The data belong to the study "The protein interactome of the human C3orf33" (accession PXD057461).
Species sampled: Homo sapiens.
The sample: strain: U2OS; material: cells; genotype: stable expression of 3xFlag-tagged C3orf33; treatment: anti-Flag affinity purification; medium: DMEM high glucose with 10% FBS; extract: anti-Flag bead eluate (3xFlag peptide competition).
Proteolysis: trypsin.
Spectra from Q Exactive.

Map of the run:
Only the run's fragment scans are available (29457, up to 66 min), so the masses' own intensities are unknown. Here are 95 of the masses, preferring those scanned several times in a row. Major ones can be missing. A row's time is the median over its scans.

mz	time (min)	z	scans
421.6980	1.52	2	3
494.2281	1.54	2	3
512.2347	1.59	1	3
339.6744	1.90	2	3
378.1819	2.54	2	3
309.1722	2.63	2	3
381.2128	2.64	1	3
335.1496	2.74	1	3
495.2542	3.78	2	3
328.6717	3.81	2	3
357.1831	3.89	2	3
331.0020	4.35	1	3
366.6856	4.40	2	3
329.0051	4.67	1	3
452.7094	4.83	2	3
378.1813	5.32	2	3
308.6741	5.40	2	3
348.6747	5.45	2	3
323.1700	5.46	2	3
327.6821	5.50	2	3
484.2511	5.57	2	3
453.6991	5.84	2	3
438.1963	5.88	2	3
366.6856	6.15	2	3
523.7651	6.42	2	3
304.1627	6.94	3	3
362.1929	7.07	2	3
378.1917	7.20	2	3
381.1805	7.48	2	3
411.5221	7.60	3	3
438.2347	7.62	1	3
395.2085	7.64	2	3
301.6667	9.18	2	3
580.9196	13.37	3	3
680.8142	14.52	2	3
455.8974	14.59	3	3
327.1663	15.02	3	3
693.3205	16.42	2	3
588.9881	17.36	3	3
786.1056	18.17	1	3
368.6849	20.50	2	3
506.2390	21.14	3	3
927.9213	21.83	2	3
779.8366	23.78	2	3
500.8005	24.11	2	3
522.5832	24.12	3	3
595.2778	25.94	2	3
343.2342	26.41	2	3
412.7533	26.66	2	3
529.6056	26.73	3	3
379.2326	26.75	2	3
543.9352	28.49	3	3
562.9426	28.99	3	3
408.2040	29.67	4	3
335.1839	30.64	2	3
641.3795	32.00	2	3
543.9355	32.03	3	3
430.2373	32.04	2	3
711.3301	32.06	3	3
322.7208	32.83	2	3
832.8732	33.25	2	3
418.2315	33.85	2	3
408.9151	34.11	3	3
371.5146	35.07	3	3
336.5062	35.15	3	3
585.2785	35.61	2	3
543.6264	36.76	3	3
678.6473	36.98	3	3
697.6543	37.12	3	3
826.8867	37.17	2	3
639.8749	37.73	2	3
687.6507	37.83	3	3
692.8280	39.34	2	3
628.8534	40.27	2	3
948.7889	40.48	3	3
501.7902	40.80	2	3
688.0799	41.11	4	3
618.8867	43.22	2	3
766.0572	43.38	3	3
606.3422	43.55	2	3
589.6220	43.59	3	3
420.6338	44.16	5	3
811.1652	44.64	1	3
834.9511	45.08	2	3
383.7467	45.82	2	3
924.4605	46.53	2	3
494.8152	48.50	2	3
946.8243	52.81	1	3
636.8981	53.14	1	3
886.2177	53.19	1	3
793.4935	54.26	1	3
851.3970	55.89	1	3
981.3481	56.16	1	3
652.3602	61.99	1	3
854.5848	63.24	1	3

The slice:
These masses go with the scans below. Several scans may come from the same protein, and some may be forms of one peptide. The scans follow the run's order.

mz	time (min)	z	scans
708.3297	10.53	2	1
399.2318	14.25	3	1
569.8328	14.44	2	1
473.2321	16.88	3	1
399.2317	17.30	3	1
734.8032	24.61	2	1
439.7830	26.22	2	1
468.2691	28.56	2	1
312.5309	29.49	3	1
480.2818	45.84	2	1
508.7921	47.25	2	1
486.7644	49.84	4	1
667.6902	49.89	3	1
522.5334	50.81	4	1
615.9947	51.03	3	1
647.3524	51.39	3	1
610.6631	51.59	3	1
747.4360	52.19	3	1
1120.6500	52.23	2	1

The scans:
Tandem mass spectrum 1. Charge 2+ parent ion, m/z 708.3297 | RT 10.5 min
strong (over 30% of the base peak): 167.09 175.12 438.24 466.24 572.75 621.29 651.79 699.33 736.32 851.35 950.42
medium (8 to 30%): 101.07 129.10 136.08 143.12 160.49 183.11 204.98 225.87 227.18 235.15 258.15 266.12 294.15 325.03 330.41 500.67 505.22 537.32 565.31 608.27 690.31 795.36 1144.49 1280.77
Assigned peaks:
101.07	imm Q
175.12	y1
183.11	b2-H2O
266.12	int(AH(+57.02))
294.15	int(H(+57.02)V)
438.24	a4
466.24	b4
537.32	a5
565.31	b5
572.75	y10²⁺
608.27	y11²⁺
621.29	y6
651.79	y12²⁺
699.33	precursor-H2O²⁺
736.32	y7
795.36	b7
851.35	y8
950.42	y9
1144.49	y10
ID: LSAH(+57.02)VDDSGSQSR, 0.90
Protein: Focadhesin (FOCAD, Q5VW36)

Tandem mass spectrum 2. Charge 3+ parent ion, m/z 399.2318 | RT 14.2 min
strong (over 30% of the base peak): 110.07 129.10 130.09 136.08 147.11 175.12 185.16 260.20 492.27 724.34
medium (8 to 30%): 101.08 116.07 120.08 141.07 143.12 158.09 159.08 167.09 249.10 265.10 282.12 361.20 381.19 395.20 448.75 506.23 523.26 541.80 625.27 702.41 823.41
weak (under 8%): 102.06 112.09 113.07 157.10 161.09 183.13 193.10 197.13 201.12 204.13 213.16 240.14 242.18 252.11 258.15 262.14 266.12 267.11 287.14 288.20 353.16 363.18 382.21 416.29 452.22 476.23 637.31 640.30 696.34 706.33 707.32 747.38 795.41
Assigned peaks:
110.07	imm H
129.10	y1-H2O
147.11	y1
185.16	a2
213.16	b2
242.18	y2-H2O
258.15	int(TGV)
260.20	y2
353.16	int(SH(+57.02)A)
363.18	int(VSH(+57.02)-H2O)
381.19	int(VSH(+57.02))
416.29	y4
448.75	y8²⁺
492.27	y9²⁺
541.80	y10²⁺
702.41	y7
ID: IVSH(+57.02)ANTGVLK, 0.90
Protein: Focadhesin (FOCAD, Q5VW36)

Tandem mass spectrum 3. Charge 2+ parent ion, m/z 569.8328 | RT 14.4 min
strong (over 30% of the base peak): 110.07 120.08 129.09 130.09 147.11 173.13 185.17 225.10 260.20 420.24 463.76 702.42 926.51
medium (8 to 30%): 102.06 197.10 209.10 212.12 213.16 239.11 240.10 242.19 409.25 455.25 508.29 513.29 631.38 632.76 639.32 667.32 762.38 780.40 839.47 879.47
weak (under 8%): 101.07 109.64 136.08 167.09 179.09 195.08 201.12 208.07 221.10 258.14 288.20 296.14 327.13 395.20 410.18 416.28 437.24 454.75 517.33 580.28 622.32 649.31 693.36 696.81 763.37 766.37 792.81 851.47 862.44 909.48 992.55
Against scan 2, this peptide measures about 57.02 Da lighter. Recurring here: scan 2's b2, y1, y2, y4 and y7. Moved by the same mass, divided by the ion's charge: scan 2's y8²⁺ to 420.24, y9²⁺ to 463.76, y10²⁺ to 513.29.
Assigned peaks:
110.07	imm H
130.09	y1-NH3
147.11	y1
185.17	a2
197.10	int(SH-CO)
209.10	int(HA)
213.16	b2
225.10	int(SH)
242.19	y2-H2O
258.14	int(TGV)
260.20	y2
296.14	int(SHA)
410.18	int(SHAN)
416.28	y4
420.24	y8²⁺
454.75	y9-H2O²⁺
455.25	y9-NH3²⁺
463.76	y9²⁺
508.29	b5
513.29	y10²⁺
517.33	y5
631.38	y6
702.42	y7
762.38	b8-H2O
763.37	b8-NH3
780.40	b8
839.47	y8
862.44	b9-NH3
879.47	b9
909.48	y9-NH3
926.51	y9
992.55	b10
ID: IVSHANTGVLK, 0.99
Protein: Focadhesin (FOCAD, Q5VW36)

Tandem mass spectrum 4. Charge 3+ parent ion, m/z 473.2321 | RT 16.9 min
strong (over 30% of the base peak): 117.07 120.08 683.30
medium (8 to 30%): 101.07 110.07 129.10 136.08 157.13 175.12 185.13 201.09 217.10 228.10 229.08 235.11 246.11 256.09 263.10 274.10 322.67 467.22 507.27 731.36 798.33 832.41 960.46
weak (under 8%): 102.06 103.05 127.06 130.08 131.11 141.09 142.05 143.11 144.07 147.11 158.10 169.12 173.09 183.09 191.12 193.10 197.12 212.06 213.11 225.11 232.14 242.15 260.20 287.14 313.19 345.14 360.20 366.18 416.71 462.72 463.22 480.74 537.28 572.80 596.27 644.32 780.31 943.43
Assigned peaks:
101.07	imm Q
102.06	imm E
110.07	imm H
117.07	a1
120.08	imm F
157.13	int(AI-CO)
173.09	int(EA-CO)
175.12	y1
185.13	int(AI)
201.09	int(EA)
232.14	y2
242.15	int(IQ)
246.11	a2
256.09	b2-H2O
274.10	b2
313.19	int(AIQ)
322.67	y5²⁺
345.14	b3
360.20	y3
366.18	y6²⁺
416.71	y7²⁺
467.22	precursor-H2O³⁺
480.74	y8²⁺
507.27	y4
537.28	y9²⁺
572.80	y10²⁺
644.32	y5
731.36	y6
832.41	y7
960.46	y8
ID: (+57.02)-SEAIQTSHFQGR, 0.65; SE(+57.02)AIQTSHFQGR, 0.05
Protein: Focadhesin (FOCAD, Q5VW36), if the peptide is right

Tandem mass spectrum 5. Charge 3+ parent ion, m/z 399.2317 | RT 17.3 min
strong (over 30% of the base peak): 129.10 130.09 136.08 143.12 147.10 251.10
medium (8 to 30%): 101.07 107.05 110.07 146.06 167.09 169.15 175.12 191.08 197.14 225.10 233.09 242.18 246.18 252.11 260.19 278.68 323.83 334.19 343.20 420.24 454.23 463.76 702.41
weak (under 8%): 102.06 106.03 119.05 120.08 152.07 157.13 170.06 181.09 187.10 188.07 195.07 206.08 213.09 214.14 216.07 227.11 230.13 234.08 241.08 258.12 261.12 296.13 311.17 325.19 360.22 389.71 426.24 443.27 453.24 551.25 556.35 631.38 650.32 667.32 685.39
Assigned peaks:
110.07	imm H
130.09	y1-NH3
143.12	a1
242.18	a2
296.13	int(SHA)
420.24	y8²⁺
463.76	y9²⁺
631.38	y6
685.39	y7-NH3
702.41	y7
ID: (+57.02)-IVSHANTGVLK, 0.40
Protein: Focadhesin (FOCAD, Q5VW36), if the peptide is right

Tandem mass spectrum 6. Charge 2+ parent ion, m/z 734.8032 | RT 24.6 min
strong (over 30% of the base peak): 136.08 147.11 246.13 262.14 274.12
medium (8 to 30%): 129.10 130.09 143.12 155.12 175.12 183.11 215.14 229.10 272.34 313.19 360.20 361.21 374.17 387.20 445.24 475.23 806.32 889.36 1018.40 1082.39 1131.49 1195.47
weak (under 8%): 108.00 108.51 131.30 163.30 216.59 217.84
Assigned peaks:
175.12	y1
246.13	a2
274.12	b2
360.20	y3
387.20	b3
475.23	y4
806.32	y7
889.36	y8-CH4SO
1018.40	y9-CH4SO
1131.49	y10-CH4SO
ID: C(+57.02)LLEM(+15.99)TDDDANR, 0.99
Protein: Focadhesin (FOCAD, Q5VW36)

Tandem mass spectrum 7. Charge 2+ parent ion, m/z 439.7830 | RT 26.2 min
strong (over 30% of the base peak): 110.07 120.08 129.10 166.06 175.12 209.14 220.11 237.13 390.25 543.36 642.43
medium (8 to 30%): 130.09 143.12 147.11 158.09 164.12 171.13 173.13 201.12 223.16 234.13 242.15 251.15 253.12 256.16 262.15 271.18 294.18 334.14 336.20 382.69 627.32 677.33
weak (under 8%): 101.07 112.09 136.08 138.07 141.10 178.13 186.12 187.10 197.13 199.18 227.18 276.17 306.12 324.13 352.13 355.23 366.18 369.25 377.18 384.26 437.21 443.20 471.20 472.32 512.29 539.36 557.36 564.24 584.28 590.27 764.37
Assigned peaks:
110.07	imm H
112.09	imm R-NH3
158.09	y1-NH3
175.12	y1
199.18	int(LL-CO)
209.14	a2
227.18	int(LL)
237.13	b2
242.15	int(VAA)
256.16	int(AAL)
271.18	y2-NH3
336.20	b3
355.23	int(VAAL)
369.25	int(AALL)
384.26	y3-NH3
390.25	y7²⁺
472.32	y4
543.36	y5
642.43	y6
ID: VHVAALLR, 0.99
Protein: Focadhesin (FOCAD, Q5VW36)

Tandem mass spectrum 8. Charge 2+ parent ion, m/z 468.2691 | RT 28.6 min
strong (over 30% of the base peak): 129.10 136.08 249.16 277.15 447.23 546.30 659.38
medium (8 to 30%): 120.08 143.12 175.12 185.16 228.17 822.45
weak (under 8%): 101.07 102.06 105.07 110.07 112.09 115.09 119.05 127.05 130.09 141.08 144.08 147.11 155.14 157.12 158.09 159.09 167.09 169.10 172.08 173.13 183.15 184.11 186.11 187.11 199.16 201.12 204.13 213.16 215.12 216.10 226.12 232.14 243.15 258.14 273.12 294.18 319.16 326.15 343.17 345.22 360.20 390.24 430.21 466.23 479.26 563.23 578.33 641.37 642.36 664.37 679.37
Assigned peaks:
101.07	imm Q
112.09	imm R-NH3
136.08	imm Y
158.09	y1-NH3
169.10	int(VS-H2O)
175.12	y1
187.11	int(VS)
213.16	int(LV)
216.10	int(SQ)
232.14	y2
249.16	a2
273.12	int(SQG)
277.15	b2
343.17	y3-NH3
360.20	y3
390.24	b3
430.21	y4-NH3
447.23	y4
546.30	y5
641.37	y6-H2O
642.36	y6-NH3
659.38	y6
822.45	y7
ID: LYLVSQGR, 0.99
Protein: Focadhesin (FOCAD, Q5VW36)

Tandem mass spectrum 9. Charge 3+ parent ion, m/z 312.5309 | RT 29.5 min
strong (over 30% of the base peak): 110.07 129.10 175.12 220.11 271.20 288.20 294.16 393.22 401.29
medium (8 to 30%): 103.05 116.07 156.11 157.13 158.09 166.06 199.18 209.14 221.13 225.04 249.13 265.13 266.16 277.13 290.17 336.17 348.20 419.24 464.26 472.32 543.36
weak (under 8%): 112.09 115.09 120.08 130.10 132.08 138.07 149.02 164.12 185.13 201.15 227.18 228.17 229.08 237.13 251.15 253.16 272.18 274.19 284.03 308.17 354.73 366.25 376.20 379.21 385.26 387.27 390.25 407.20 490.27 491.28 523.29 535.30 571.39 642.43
Relative to scan 7, this peptide measures about 57.02 Da heavier. Shared peaks include that scan's y1, y4, y5, y6 and y7²⁺. Shifted by that mass: scan 7's b2 to 294.16, b3 to 393.22.
Assigned peaks:
110.07	imm H
112.09	imm R-NH3
129.10	a1
158.09	y1-NH3
175.12	y1
185.13	int(AL)
199.18	int(LL-CO)
201.15	y3²⁺
209.14	int(HV-CO)
227.18	int(LL)
237.13	int(HV)
266.16	a2
288.20	y2
294.16	b2
308.17	int(HVA)
379.21	int(HVAA)
390.25	y7²⁺
393.22	b3
401.29	y3
464.26	b4
472.32	y4
535.30	b5
543.36	y5
642.43	y6
ID: (+57.02)-VHVAALLR, 0.70; VH(+57.02)VAALLR, 0.15
Protein: Focadhesin (FOCAD, Q5VW36)

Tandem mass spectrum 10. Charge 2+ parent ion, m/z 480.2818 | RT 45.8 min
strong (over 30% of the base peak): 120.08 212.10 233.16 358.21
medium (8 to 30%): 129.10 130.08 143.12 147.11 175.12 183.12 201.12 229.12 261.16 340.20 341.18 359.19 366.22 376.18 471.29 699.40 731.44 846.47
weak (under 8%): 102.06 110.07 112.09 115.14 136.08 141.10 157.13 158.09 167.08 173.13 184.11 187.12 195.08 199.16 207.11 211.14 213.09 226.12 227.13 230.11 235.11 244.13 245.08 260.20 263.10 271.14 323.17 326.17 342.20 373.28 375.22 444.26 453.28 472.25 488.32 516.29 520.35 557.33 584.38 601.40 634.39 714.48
Assigned peaks:
120.08	imm F
129.10	y1-H2O
147.11	y1
184.11	int(PN-CO)
201.12	int(DL-CO)
211.14	int(LP)
212.10	int(PN)
229.12	int(DL)
233.16	a2
235.11	int(FD-CO)
244.13	y2-NH3
261.16	b2
263.10	int(FD)
340.20	y3-H2O
341.18	y3-NH3
342.20	int(DLL)
358.21	y3
376.18	b3
453.28	y4-H2O
471.29	y4
584.38	y5
699.40	b6
846.47	y7
ID: IFDLLPNK, 0.99
Protein: Focadhesin (FOCAD, Q5VW36)

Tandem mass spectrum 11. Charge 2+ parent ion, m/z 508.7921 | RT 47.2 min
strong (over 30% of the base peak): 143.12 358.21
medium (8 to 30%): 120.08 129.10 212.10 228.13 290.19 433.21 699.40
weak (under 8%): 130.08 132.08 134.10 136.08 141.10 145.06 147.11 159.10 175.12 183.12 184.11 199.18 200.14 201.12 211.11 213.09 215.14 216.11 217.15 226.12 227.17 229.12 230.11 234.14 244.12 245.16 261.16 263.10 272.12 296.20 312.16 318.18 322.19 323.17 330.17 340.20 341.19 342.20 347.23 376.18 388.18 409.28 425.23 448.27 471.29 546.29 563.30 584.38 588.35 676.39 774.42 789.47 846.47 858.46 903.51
Compared with scan 10, this peptide measures about 57.02 Da heavier. Shared peaks include that scan's y1, y3, y4, y5 and y7. Shifted by that mass: that scan's b2 to 318.18, b3 to 433.21.
Assigned peaks:
120.08	imm F
129.10	y1-H2O
130.08	y1-NH3
143.12	a1
147.11	y1
184.11	int(PN-CO)
199.18	int(LL-CO)
201.12	int(DL-CO)
212.10	int(PN)
227.17	int(LL)
229.12	int(DL)
261.16	y2
263.10	int(FD)
290.19	a2
318.18	b2
340.20	y3-H2O
342.20	int(DLL)
358.21	y3
376.18	int(FDL)
433.21	b3
471.29	y4
546.29	b4
584.38	y5
699.40	y6
846.47	y7
ID: (+57.02)-IFDLLPNK, 0.90
Protein: Focadhesin (FOCAD, Q5VW36)

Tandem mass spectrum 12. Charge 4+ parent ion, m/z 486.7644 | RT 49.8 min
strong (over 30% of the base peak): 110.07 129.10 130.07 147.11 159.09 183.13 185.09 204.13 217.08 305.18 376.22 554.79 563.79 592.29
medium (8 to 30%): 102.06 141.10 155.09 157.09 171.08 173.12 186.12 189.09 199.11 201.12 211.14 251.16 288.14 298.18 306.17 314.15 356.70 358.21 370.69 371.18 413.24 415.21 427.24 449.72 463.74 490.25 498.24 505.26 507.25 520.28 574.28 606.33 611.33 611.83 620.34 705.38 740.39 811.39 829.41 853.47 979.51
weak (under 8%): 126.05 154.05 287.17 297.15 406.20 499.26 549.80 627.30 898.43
Assigned peaks:
102.06	imm E
110.07	imm H
129.10	y1-H2O
147.11	y1
159.09	imm W
185.09	int(PS)
189.09	int(SE-CO)
204.13	y2
211.14	b2
217.08	int(SE)
287.17	y3-H2O
288.14	y6-NH3²⁺
298.18	b3
305.18	y3
358.21	y4-H2O
370.69	b7²⁺
376.22	y4
427.24	b8²⁺
505.26	y5
520.28	b9²⁺
554.79	b10-H2O²⁺
563.79	b10²⁺
574.28	y6-H2O
592.29	y6
611.33	b11-H2O²⁺
611.83	b11-H2O²⁺ 13C
620.34	b11²⁺
627.30	int(PSPAHH)
705.38	y7
740.39	b7
853.47	b8
ID: LPSPAHHLWSLLSEATGK, 0.99
Protein: Focadhesin (FOCAD, Q5VW36)

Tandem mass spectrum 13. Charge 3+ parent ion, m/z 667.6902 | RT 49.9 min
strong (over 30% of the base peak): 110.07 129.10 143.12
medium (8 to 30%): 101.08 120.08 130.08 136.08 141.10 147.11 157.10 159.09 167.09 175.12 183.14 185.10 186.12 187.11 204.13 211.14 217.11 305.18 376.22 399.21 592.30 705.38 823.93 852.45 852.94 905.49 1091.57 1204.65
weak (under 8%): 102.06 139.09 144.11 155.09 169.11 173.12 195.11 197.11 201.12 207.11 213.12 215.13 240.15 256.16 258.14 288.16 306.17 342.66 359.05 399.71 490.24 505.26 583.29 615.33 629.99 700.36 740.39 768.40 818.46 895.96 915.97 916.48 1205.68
Assigned peaks:
102.06	imm E
110.07	imm H
147.11	y1
159.09	imm W
186.12	y2-H2O
204.13	y2
211.14	b2
305.18	y3
376.22	y4
399.21	b7²⁺
505.26	y5
583.29	b10-H2O²⁺
592.30	y6
629.99	y17³⁺
705.38	y7
768.40	y13²⁺
818.46	y8
852.45	y15²⁺
852.94	y15²⁺ 13C
895.96	y16²⁺
905.49	y9
1091.57	y10
1204.65	y11
ID: LPSPAH(+57.02)HLWSLLSEATGK, 0.35; LPSPAHH(+57.02)LWSLLSEATGK, 0.35
Protein: Focadhesin (FOCAD, Q5VW36), if the peptide is right

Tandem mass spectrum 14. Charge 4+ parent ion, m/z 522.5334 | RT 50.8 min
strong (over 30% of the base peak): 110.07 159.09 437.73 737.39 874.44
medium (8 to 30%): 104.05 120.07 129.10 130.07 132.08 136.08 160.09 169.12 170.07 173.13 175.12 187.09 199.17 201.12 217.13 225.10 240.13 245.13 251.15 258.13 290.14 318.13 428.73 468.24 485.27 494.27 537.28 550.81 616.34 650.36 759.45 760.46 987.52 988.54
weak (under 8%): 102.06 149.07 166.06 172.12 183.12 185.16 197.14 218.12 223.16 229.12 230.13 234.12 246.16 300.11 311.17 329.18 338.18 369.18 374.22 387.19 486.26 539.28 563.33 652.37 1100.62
Assigned peaks:
102.06	a1
104.05	imm M
110.07	imm H
136.08	imm Y
159.09	imm W
173.13	int(SL-CO)
201.12	int(SL)
223.16	int(LH-CO)
225.10	int(HS)
229.12	int(EV)
240.13	b2-H2O
245.13	int(MI)
246.16	y2
251.15	int(LH)
318.13	int(WM)
338.18	int(LHS)
369.18	b3-H2O
374.22	y3
387.19	b3
428.73	b7²⁺
437.73	y7²⁺
468.24	b4-H2O
485.27	y8-H2O²⁺
486.26	b4
494.27	y8²⁺
537.28	y4
550.81	y9²⁺
616.34	y10²⁺
650.36	y5
652.37	b6-H2O
737.39	y6
874.44	y7
987.52	y8
1100.62	y9
ID: EKEVLAWMILHSLYQAR, 0.99
Protein: Focadhesin (FOCAD, Q5VW36)

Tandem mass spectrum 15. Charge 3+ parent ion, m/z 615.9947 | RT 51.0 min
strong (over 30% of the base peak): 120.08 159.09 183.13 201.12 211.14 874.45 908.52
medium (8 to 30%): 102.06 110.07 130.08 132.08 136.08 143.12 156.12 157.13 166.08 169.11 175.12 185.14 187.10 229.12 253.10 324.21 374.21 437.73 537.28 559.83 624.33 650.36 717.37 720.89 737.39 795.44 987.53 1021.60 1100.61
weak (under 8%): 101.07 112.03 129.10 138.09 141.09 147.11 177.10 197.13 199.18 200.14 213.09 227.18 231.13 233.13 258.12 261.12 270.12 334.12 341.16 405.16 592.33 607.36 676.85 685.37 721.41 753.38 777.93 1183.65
Against scan 14, this peptide measures about 241.14 Da lighter. Shared peaks include scan 14's y3, y4, y5, y6, y7, y7²⁺, y8 and y9.
Assigned peaks:
101.07	imm Q
102.06	a1
110.07	imm H
136.08	imm Y
159.09	imm W
175.12	y1
199.18	int(IL-CO)
201.12	a2
227.18	int(IL)
229.12	b2
233.13	int(M(+15.99)I-CO)
258.12	int(AW)
261.12	int(M(+15.99)I)
334.12	int(WM(+15.99))
374.21	y3
405.16	int(AWM(+15.99))
437.73	y7²⁺
537.28	y4
624.33	y10²⁺
650.36	y5
717.37	y11²⁺
737.39	y6
795.44	b7-CH4SO
874.45	y7
908.52	b8-CH4SO
987.53	y8
1100.61	y9
1183.65	y10-CH4SO
ID: EVLAWM(+15.99)ILHSLYQAR, 0.99
Protein: Focadhesin (FOCAD, Q5VW36)

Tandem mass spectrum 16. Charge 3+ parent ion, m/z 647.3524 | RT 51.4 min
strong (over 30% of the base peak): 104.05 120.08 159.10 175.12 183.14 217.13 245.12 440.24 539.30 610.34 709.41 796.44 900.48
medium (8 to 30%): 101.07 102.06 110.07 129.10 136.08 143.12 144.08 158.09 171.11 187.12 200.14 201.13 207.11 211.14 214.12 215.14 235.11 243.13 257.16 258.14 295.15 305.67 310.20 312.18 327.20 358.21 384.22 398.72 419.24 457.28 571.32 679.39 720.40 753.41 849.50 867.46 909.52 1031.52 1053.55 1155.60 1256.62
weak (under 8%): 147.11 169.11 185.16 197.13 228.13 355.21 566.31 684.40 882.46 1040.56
Assigned peaks:
101.07	imm Q
104.05	imm M
110.07	imm H
120.08	imm F
143.12	int(VA-CO)
158.09	y1-NH3
171.11	int(VA)
175.12	y1
197.13	int(LT-H2O)
200.14	int(NL-CO)
211.14	int(PL)
214.12	int(VN)
215.14	int(LT)
228.13	int(NL)
258.14	int(SVA)
295.15	y2-NH3
305.67	y5²⁺
312.18	y2
327.20	int(LVN)
355.21	y6²⁺
358.21	b3
398.72	y7²⁺
440.24	y3
457.28	b4
539.30	y4
571.32	b5
610.34	y5
684.40	b6
709.41	y6
796.44	y7
882.46	b8-H2O
900.48	b8
909.52	y8
1031.52	b9
1040.56	y9
1155.60	y10
ID: FPLVNLTDMLSVAVQHR, 0.98
Protein: Focadhesin (FOCAD, Q5VW36)

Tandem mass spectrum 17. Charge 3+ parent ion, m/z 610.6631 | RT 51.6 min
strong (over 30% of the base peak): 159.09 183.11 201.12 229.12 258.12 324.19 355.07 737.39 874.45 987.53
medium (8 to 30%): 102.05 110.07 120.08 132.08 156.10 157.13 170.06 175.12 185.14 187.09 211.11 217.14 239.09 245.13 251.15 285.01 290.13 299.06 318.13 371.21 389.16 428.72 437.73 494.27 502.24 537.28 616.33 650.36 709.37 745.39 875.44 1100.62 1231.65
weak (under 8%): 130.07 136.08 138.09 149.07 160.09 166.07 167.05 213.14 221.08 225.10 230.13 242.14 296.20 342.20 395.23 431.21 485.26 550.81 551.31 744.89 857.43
Relative to scan 15, this peptide measures about 15.99 Da lighter. The peaks in common include scan 15's y1, y4, y5, y6, y7, y7²⁺, y8 and y9. Moved by the same mass, divided by the ion's charge: that scan's y10²⁺ to 616.33, y11²⁺ to 709.37.
Assigned peaks:
102.05	a1
110.07	imm H
136.08	imm Y
159.09	imm W
175.12	y1
201.12	a2
217.14	int(MI-CO)
225.10	int(HS)
229.12	b2
230.13	int(AW-CO)
245.13	int(MI)
251.15	int(LH)
258.12	int(AW)
290.13	int(WM-CO)
318.13	int(WM)
324.19	b3-H2O
342.20	b3
371.21	int(LAW)
389.16	int(AWM)
395.23	b4-H2O
428.72	y7-H2O²⁺
431.21	int(WMI)
437.73	y7²⁺
485.26	y8-H2O²⁺
494.27	y8²⁺
502.24	int(LAWM)
537.28	y4
550.81	y9²⁺
551.31	y9²⁺ 13C
616.33	y10²⁺
650.36	y5
709.37	y11²⁺
737.39	y6
744.89	y12²⁺
745.39	y12²⁺ 13C
857.43	y7-NH3
874.45	y7
987.53	y8
1100.62	y9
1231.65	y10
ID: EVLAWMILHSLYQAR, 0.99
Protein: Focadhesin (FOCAD, Q5VW36)

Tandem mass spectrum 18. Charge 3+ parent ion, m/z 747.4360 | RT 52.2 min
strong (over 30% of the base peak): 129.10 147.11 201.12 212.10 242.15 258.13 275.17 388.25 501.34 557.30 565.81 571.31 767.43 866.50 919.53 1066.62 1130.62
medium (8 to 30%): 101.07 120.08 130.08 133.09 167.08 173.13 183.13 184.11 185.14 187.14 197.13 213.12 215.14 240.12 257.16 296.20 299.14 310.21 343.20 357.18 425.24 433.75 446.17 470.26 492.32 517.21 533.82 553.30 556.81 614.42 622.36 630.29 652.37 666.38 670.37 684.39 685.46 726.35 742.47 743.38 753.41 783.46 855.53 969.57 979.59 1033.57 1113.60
Assigned peaks:
101.07	imm Q
130.08	y1-NH3
147.11	y1
173.13	a2
184.11	int(PN-CO)
187.14	int(TL-CO)
197.13	int(TL-H2O)
201.12	b2
212.10	int(PN)
215.14	int(TL)
242.15	int(LQ)
257.16	y2-H2O
275.17	y2
296.20	b3-H2O
343.20	int(TLQ)
357.18	int(QEV)
388.25	y3
425.24	b4-NH3
446.17	int(PNSM(+15.99))
470.26	int(LQEV)
501.34	y4
533.82	y10-CH4SO²⁺
553.30	b5-H2O
556.81	y10-H2O²⁺
557.30	y10-NH3²⁺
565.81	y10²⁺
571.31	b5
614.42	y5
622.36	y11²⁺
630.29	int(PNSM(+15.99)AL)
652.37	b6-H2O
670.37	b6
685.46	y6
783.46	b7
855.53	y8-CH4SO
866.50	b8-H2O
919.53	y8
969.57	y9-CH4SO
1033.57	y9
1066.62	y10-CH4SO
1113.60	y10-NH3
1130.62	y10
ID: VTLQEVLTLLPNSM(+15.99)ALLLQK, 0.99
Protein: Focadhesin (FOCAD, Q5VW36)

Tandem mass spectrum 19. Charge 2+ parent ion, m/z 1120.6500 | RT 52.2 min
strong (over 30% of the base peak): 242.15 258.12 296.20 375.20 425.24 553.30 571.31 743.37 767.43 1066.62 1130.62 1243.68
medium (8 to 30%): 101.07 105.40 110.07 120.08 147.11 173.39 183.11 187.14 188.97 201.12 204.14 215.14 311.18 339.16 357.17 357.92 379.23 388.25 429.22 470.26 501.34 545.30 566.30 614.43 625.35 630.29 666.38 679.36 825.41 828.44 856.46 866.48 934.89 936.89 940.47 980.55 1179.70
The same neutral mass as scan 18, at another charge and at about the same time. The peaks in common include that scan's b2, b5, y1, y3, y4, y5 and y10.
Assigned peaks:
101.07	imm Q
147.11	y1
183.11	b2-H2O
201.12	b2
296.20	b3-H2O
339.16	int(QEV-H2O)
357.17	int(QEV)
388.25	y3
425.24	b4-NH3
470.26	int(LQEV)
501.34	y4
553.30	b5-H2O
571.31	b5
614.43	y5
630.29	int(PNSM(+15.99)AL)
1066.62	y10-CH4SO
1130.62	y10
ID: VTLQEVLTLLPNSM(+15.99)ALLLQK, 0.90
Protein: Focadhesin (FOCAD, Q5VW36)

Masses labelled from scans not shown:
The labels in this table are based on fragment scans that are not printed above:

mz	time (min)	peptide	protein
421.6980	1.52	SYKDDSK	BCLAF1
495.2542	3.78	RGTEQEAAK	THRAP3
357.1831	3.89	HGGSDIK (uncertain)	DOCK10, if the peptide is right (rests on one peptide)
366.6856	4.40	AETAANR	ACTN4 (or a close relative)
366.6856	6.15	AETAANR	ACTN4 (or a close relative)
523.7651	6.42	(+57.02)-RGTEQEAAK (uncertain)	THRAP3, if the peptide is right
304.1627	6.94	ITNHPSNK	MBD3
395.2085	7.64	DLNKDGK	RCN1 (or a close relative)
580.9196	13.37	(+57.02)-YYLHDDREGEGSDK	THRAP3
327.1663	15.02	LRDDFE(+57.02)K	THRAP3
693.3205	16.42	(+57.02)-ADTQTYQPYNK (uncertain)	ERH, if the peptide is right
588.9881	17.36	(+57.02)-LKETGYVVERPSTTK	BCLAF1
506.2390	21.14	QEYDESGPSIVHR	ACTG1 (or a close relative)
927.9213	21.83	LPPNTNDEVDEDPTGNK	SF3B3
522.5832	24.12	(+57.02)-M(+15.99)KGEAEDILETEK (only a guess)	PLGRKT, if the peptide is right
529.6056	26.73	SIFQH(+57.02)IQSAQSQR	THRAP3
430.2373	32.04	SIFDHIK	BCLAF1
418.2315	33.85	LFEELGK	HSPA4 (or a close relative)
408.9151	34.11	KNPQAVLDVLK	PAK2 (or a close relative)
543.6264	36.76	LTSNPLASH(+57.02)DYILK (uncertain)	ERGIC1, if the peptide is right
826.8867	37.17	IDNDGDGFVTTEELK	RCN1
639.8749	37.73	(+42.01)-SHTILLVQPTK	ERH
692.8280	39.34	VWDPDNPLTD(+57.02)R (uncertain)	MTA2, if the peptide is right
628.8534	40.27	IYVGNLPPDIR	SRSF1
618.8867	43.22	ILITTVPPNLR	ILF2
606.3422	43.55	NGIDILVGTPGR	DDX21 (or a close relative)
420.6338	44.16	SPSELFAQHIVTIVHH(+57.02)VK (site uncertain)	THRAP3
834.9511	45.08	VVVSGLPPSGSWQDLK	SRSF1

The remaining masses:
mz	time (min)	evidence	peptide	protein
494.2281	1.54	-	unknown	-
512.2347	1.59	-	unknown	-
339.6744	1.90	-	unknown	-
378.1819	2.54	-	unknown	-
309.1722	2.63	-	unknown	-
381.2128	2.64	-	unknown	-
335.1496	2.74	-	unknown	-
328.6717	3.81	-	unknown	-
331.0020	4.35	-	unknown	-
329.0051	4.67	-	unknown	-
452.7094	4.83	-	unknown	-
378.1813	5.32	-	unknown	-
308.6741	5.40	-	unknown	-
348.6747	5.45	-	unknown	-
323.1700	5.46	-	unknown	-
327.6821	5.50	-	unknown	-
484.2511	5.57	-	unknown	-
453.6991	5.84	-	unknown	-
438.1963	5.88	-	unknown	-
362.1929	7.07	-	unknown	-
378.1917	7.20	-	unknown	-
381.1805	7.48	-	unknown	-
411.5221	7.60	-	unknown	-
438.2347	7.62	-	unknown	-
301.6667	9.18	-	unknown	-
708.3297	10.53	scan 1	LSAH(+57.02)VDDSGSQSR	FOCAD
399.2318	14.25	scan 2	IVSH(+57.02)ANTGVLK	FOCAD
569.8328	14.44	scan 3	IVSHANTGVLK	FOCAD
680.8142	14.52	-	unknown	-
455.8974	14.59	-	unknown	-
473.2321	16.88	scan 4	(+57.02)-SEAIQTSHFQGR (uncertain)	FOCAD, if the peptide is right
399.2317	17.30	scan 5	(+57.02)-IVSHANTGVLK (only a guess)	FOCAD, if the peptide is right
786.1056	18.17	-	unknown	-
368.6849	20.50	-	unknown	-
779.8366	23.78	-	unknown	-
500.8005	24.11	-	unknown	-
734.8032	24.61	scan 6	C(+57.02)LLEM(+15.99)TDDDANR	FOCAD
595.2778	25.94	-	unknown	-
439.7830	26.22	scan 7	VHVAALLR	FOCAD
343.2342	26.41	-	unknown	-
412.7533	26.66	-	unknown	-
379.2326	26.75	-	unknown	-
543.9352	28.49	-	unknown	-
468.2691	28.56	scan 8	LYLVSQGR	FOCAD
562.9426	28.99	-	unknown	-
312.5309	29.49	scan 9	(+57.02)-VHVAALLR (site uncertain)	FOCAD
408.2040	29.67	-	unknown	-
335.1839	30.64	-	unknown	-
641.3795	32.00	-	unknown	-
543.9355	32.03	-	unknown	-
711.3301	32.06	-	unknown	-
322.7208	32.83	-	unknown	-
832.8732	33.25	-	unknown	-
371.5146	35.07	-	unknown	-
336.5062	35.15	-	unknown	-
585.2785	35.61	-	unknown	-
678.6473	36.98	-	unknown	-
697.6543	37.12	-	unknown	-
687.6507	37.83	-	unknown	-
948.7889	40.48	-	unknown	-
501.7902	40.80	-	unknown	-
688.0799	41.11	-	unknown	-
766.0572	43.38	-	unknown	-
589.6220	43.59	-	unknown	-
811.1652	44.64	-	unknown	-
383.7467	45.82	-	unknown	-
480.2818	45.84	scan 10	IFDLLPNK	FOCAD
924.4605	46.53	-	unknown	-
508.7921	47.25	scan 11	(+57.02)-IFDLLPNK	FOCAD
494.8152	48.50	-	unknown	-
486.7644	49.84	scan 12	LPSPAHHLWSLLSEATGK	FOCAD
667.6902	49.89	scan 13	LPSPAH(+57.02)HLWSLLSEATGK (only a guess)	FOCAD, if the peptide is right
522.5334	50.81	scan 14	EKEVLAWMILHSLYQAR	FOCAD
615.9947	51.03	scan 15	EVLAWM(+15.99)ILHSLYQAR	FOCAD
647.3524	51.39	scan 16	FPLVNLTDMLSVAVQHR	FOCAD
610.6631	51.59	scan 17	EVLAWMILHSLYQAR	FOCAD
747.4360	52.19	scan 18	VTLQEVLTLLPNSM(+15.99)ALLLQK	FOCAD
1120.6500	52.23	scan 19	VTLQEVLTLLPNSM(+15.99)ALLLQK	FOCAD
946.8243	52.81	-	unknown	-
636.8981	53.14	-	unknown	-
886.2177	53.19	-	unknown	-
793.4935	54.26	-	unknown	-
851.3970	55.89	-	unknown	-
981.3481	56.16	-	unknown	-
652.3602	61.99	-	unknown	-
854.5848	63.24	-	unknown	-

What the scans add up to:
- Scans 1, 2, 3, 6, 7, 8, 9, 10, 11, 12, 14, 15, 16, 17, 18 and 19: 11 peptides of Focadhesin (FOCAD, Q5VW36). These scans cover residues 1160-1167, 1169-1181, 1519-1544, 1559-1570, 1587-1639 and 1724-1743 of its 1801 residues. Scans 4, 5 and 13 may belong here too.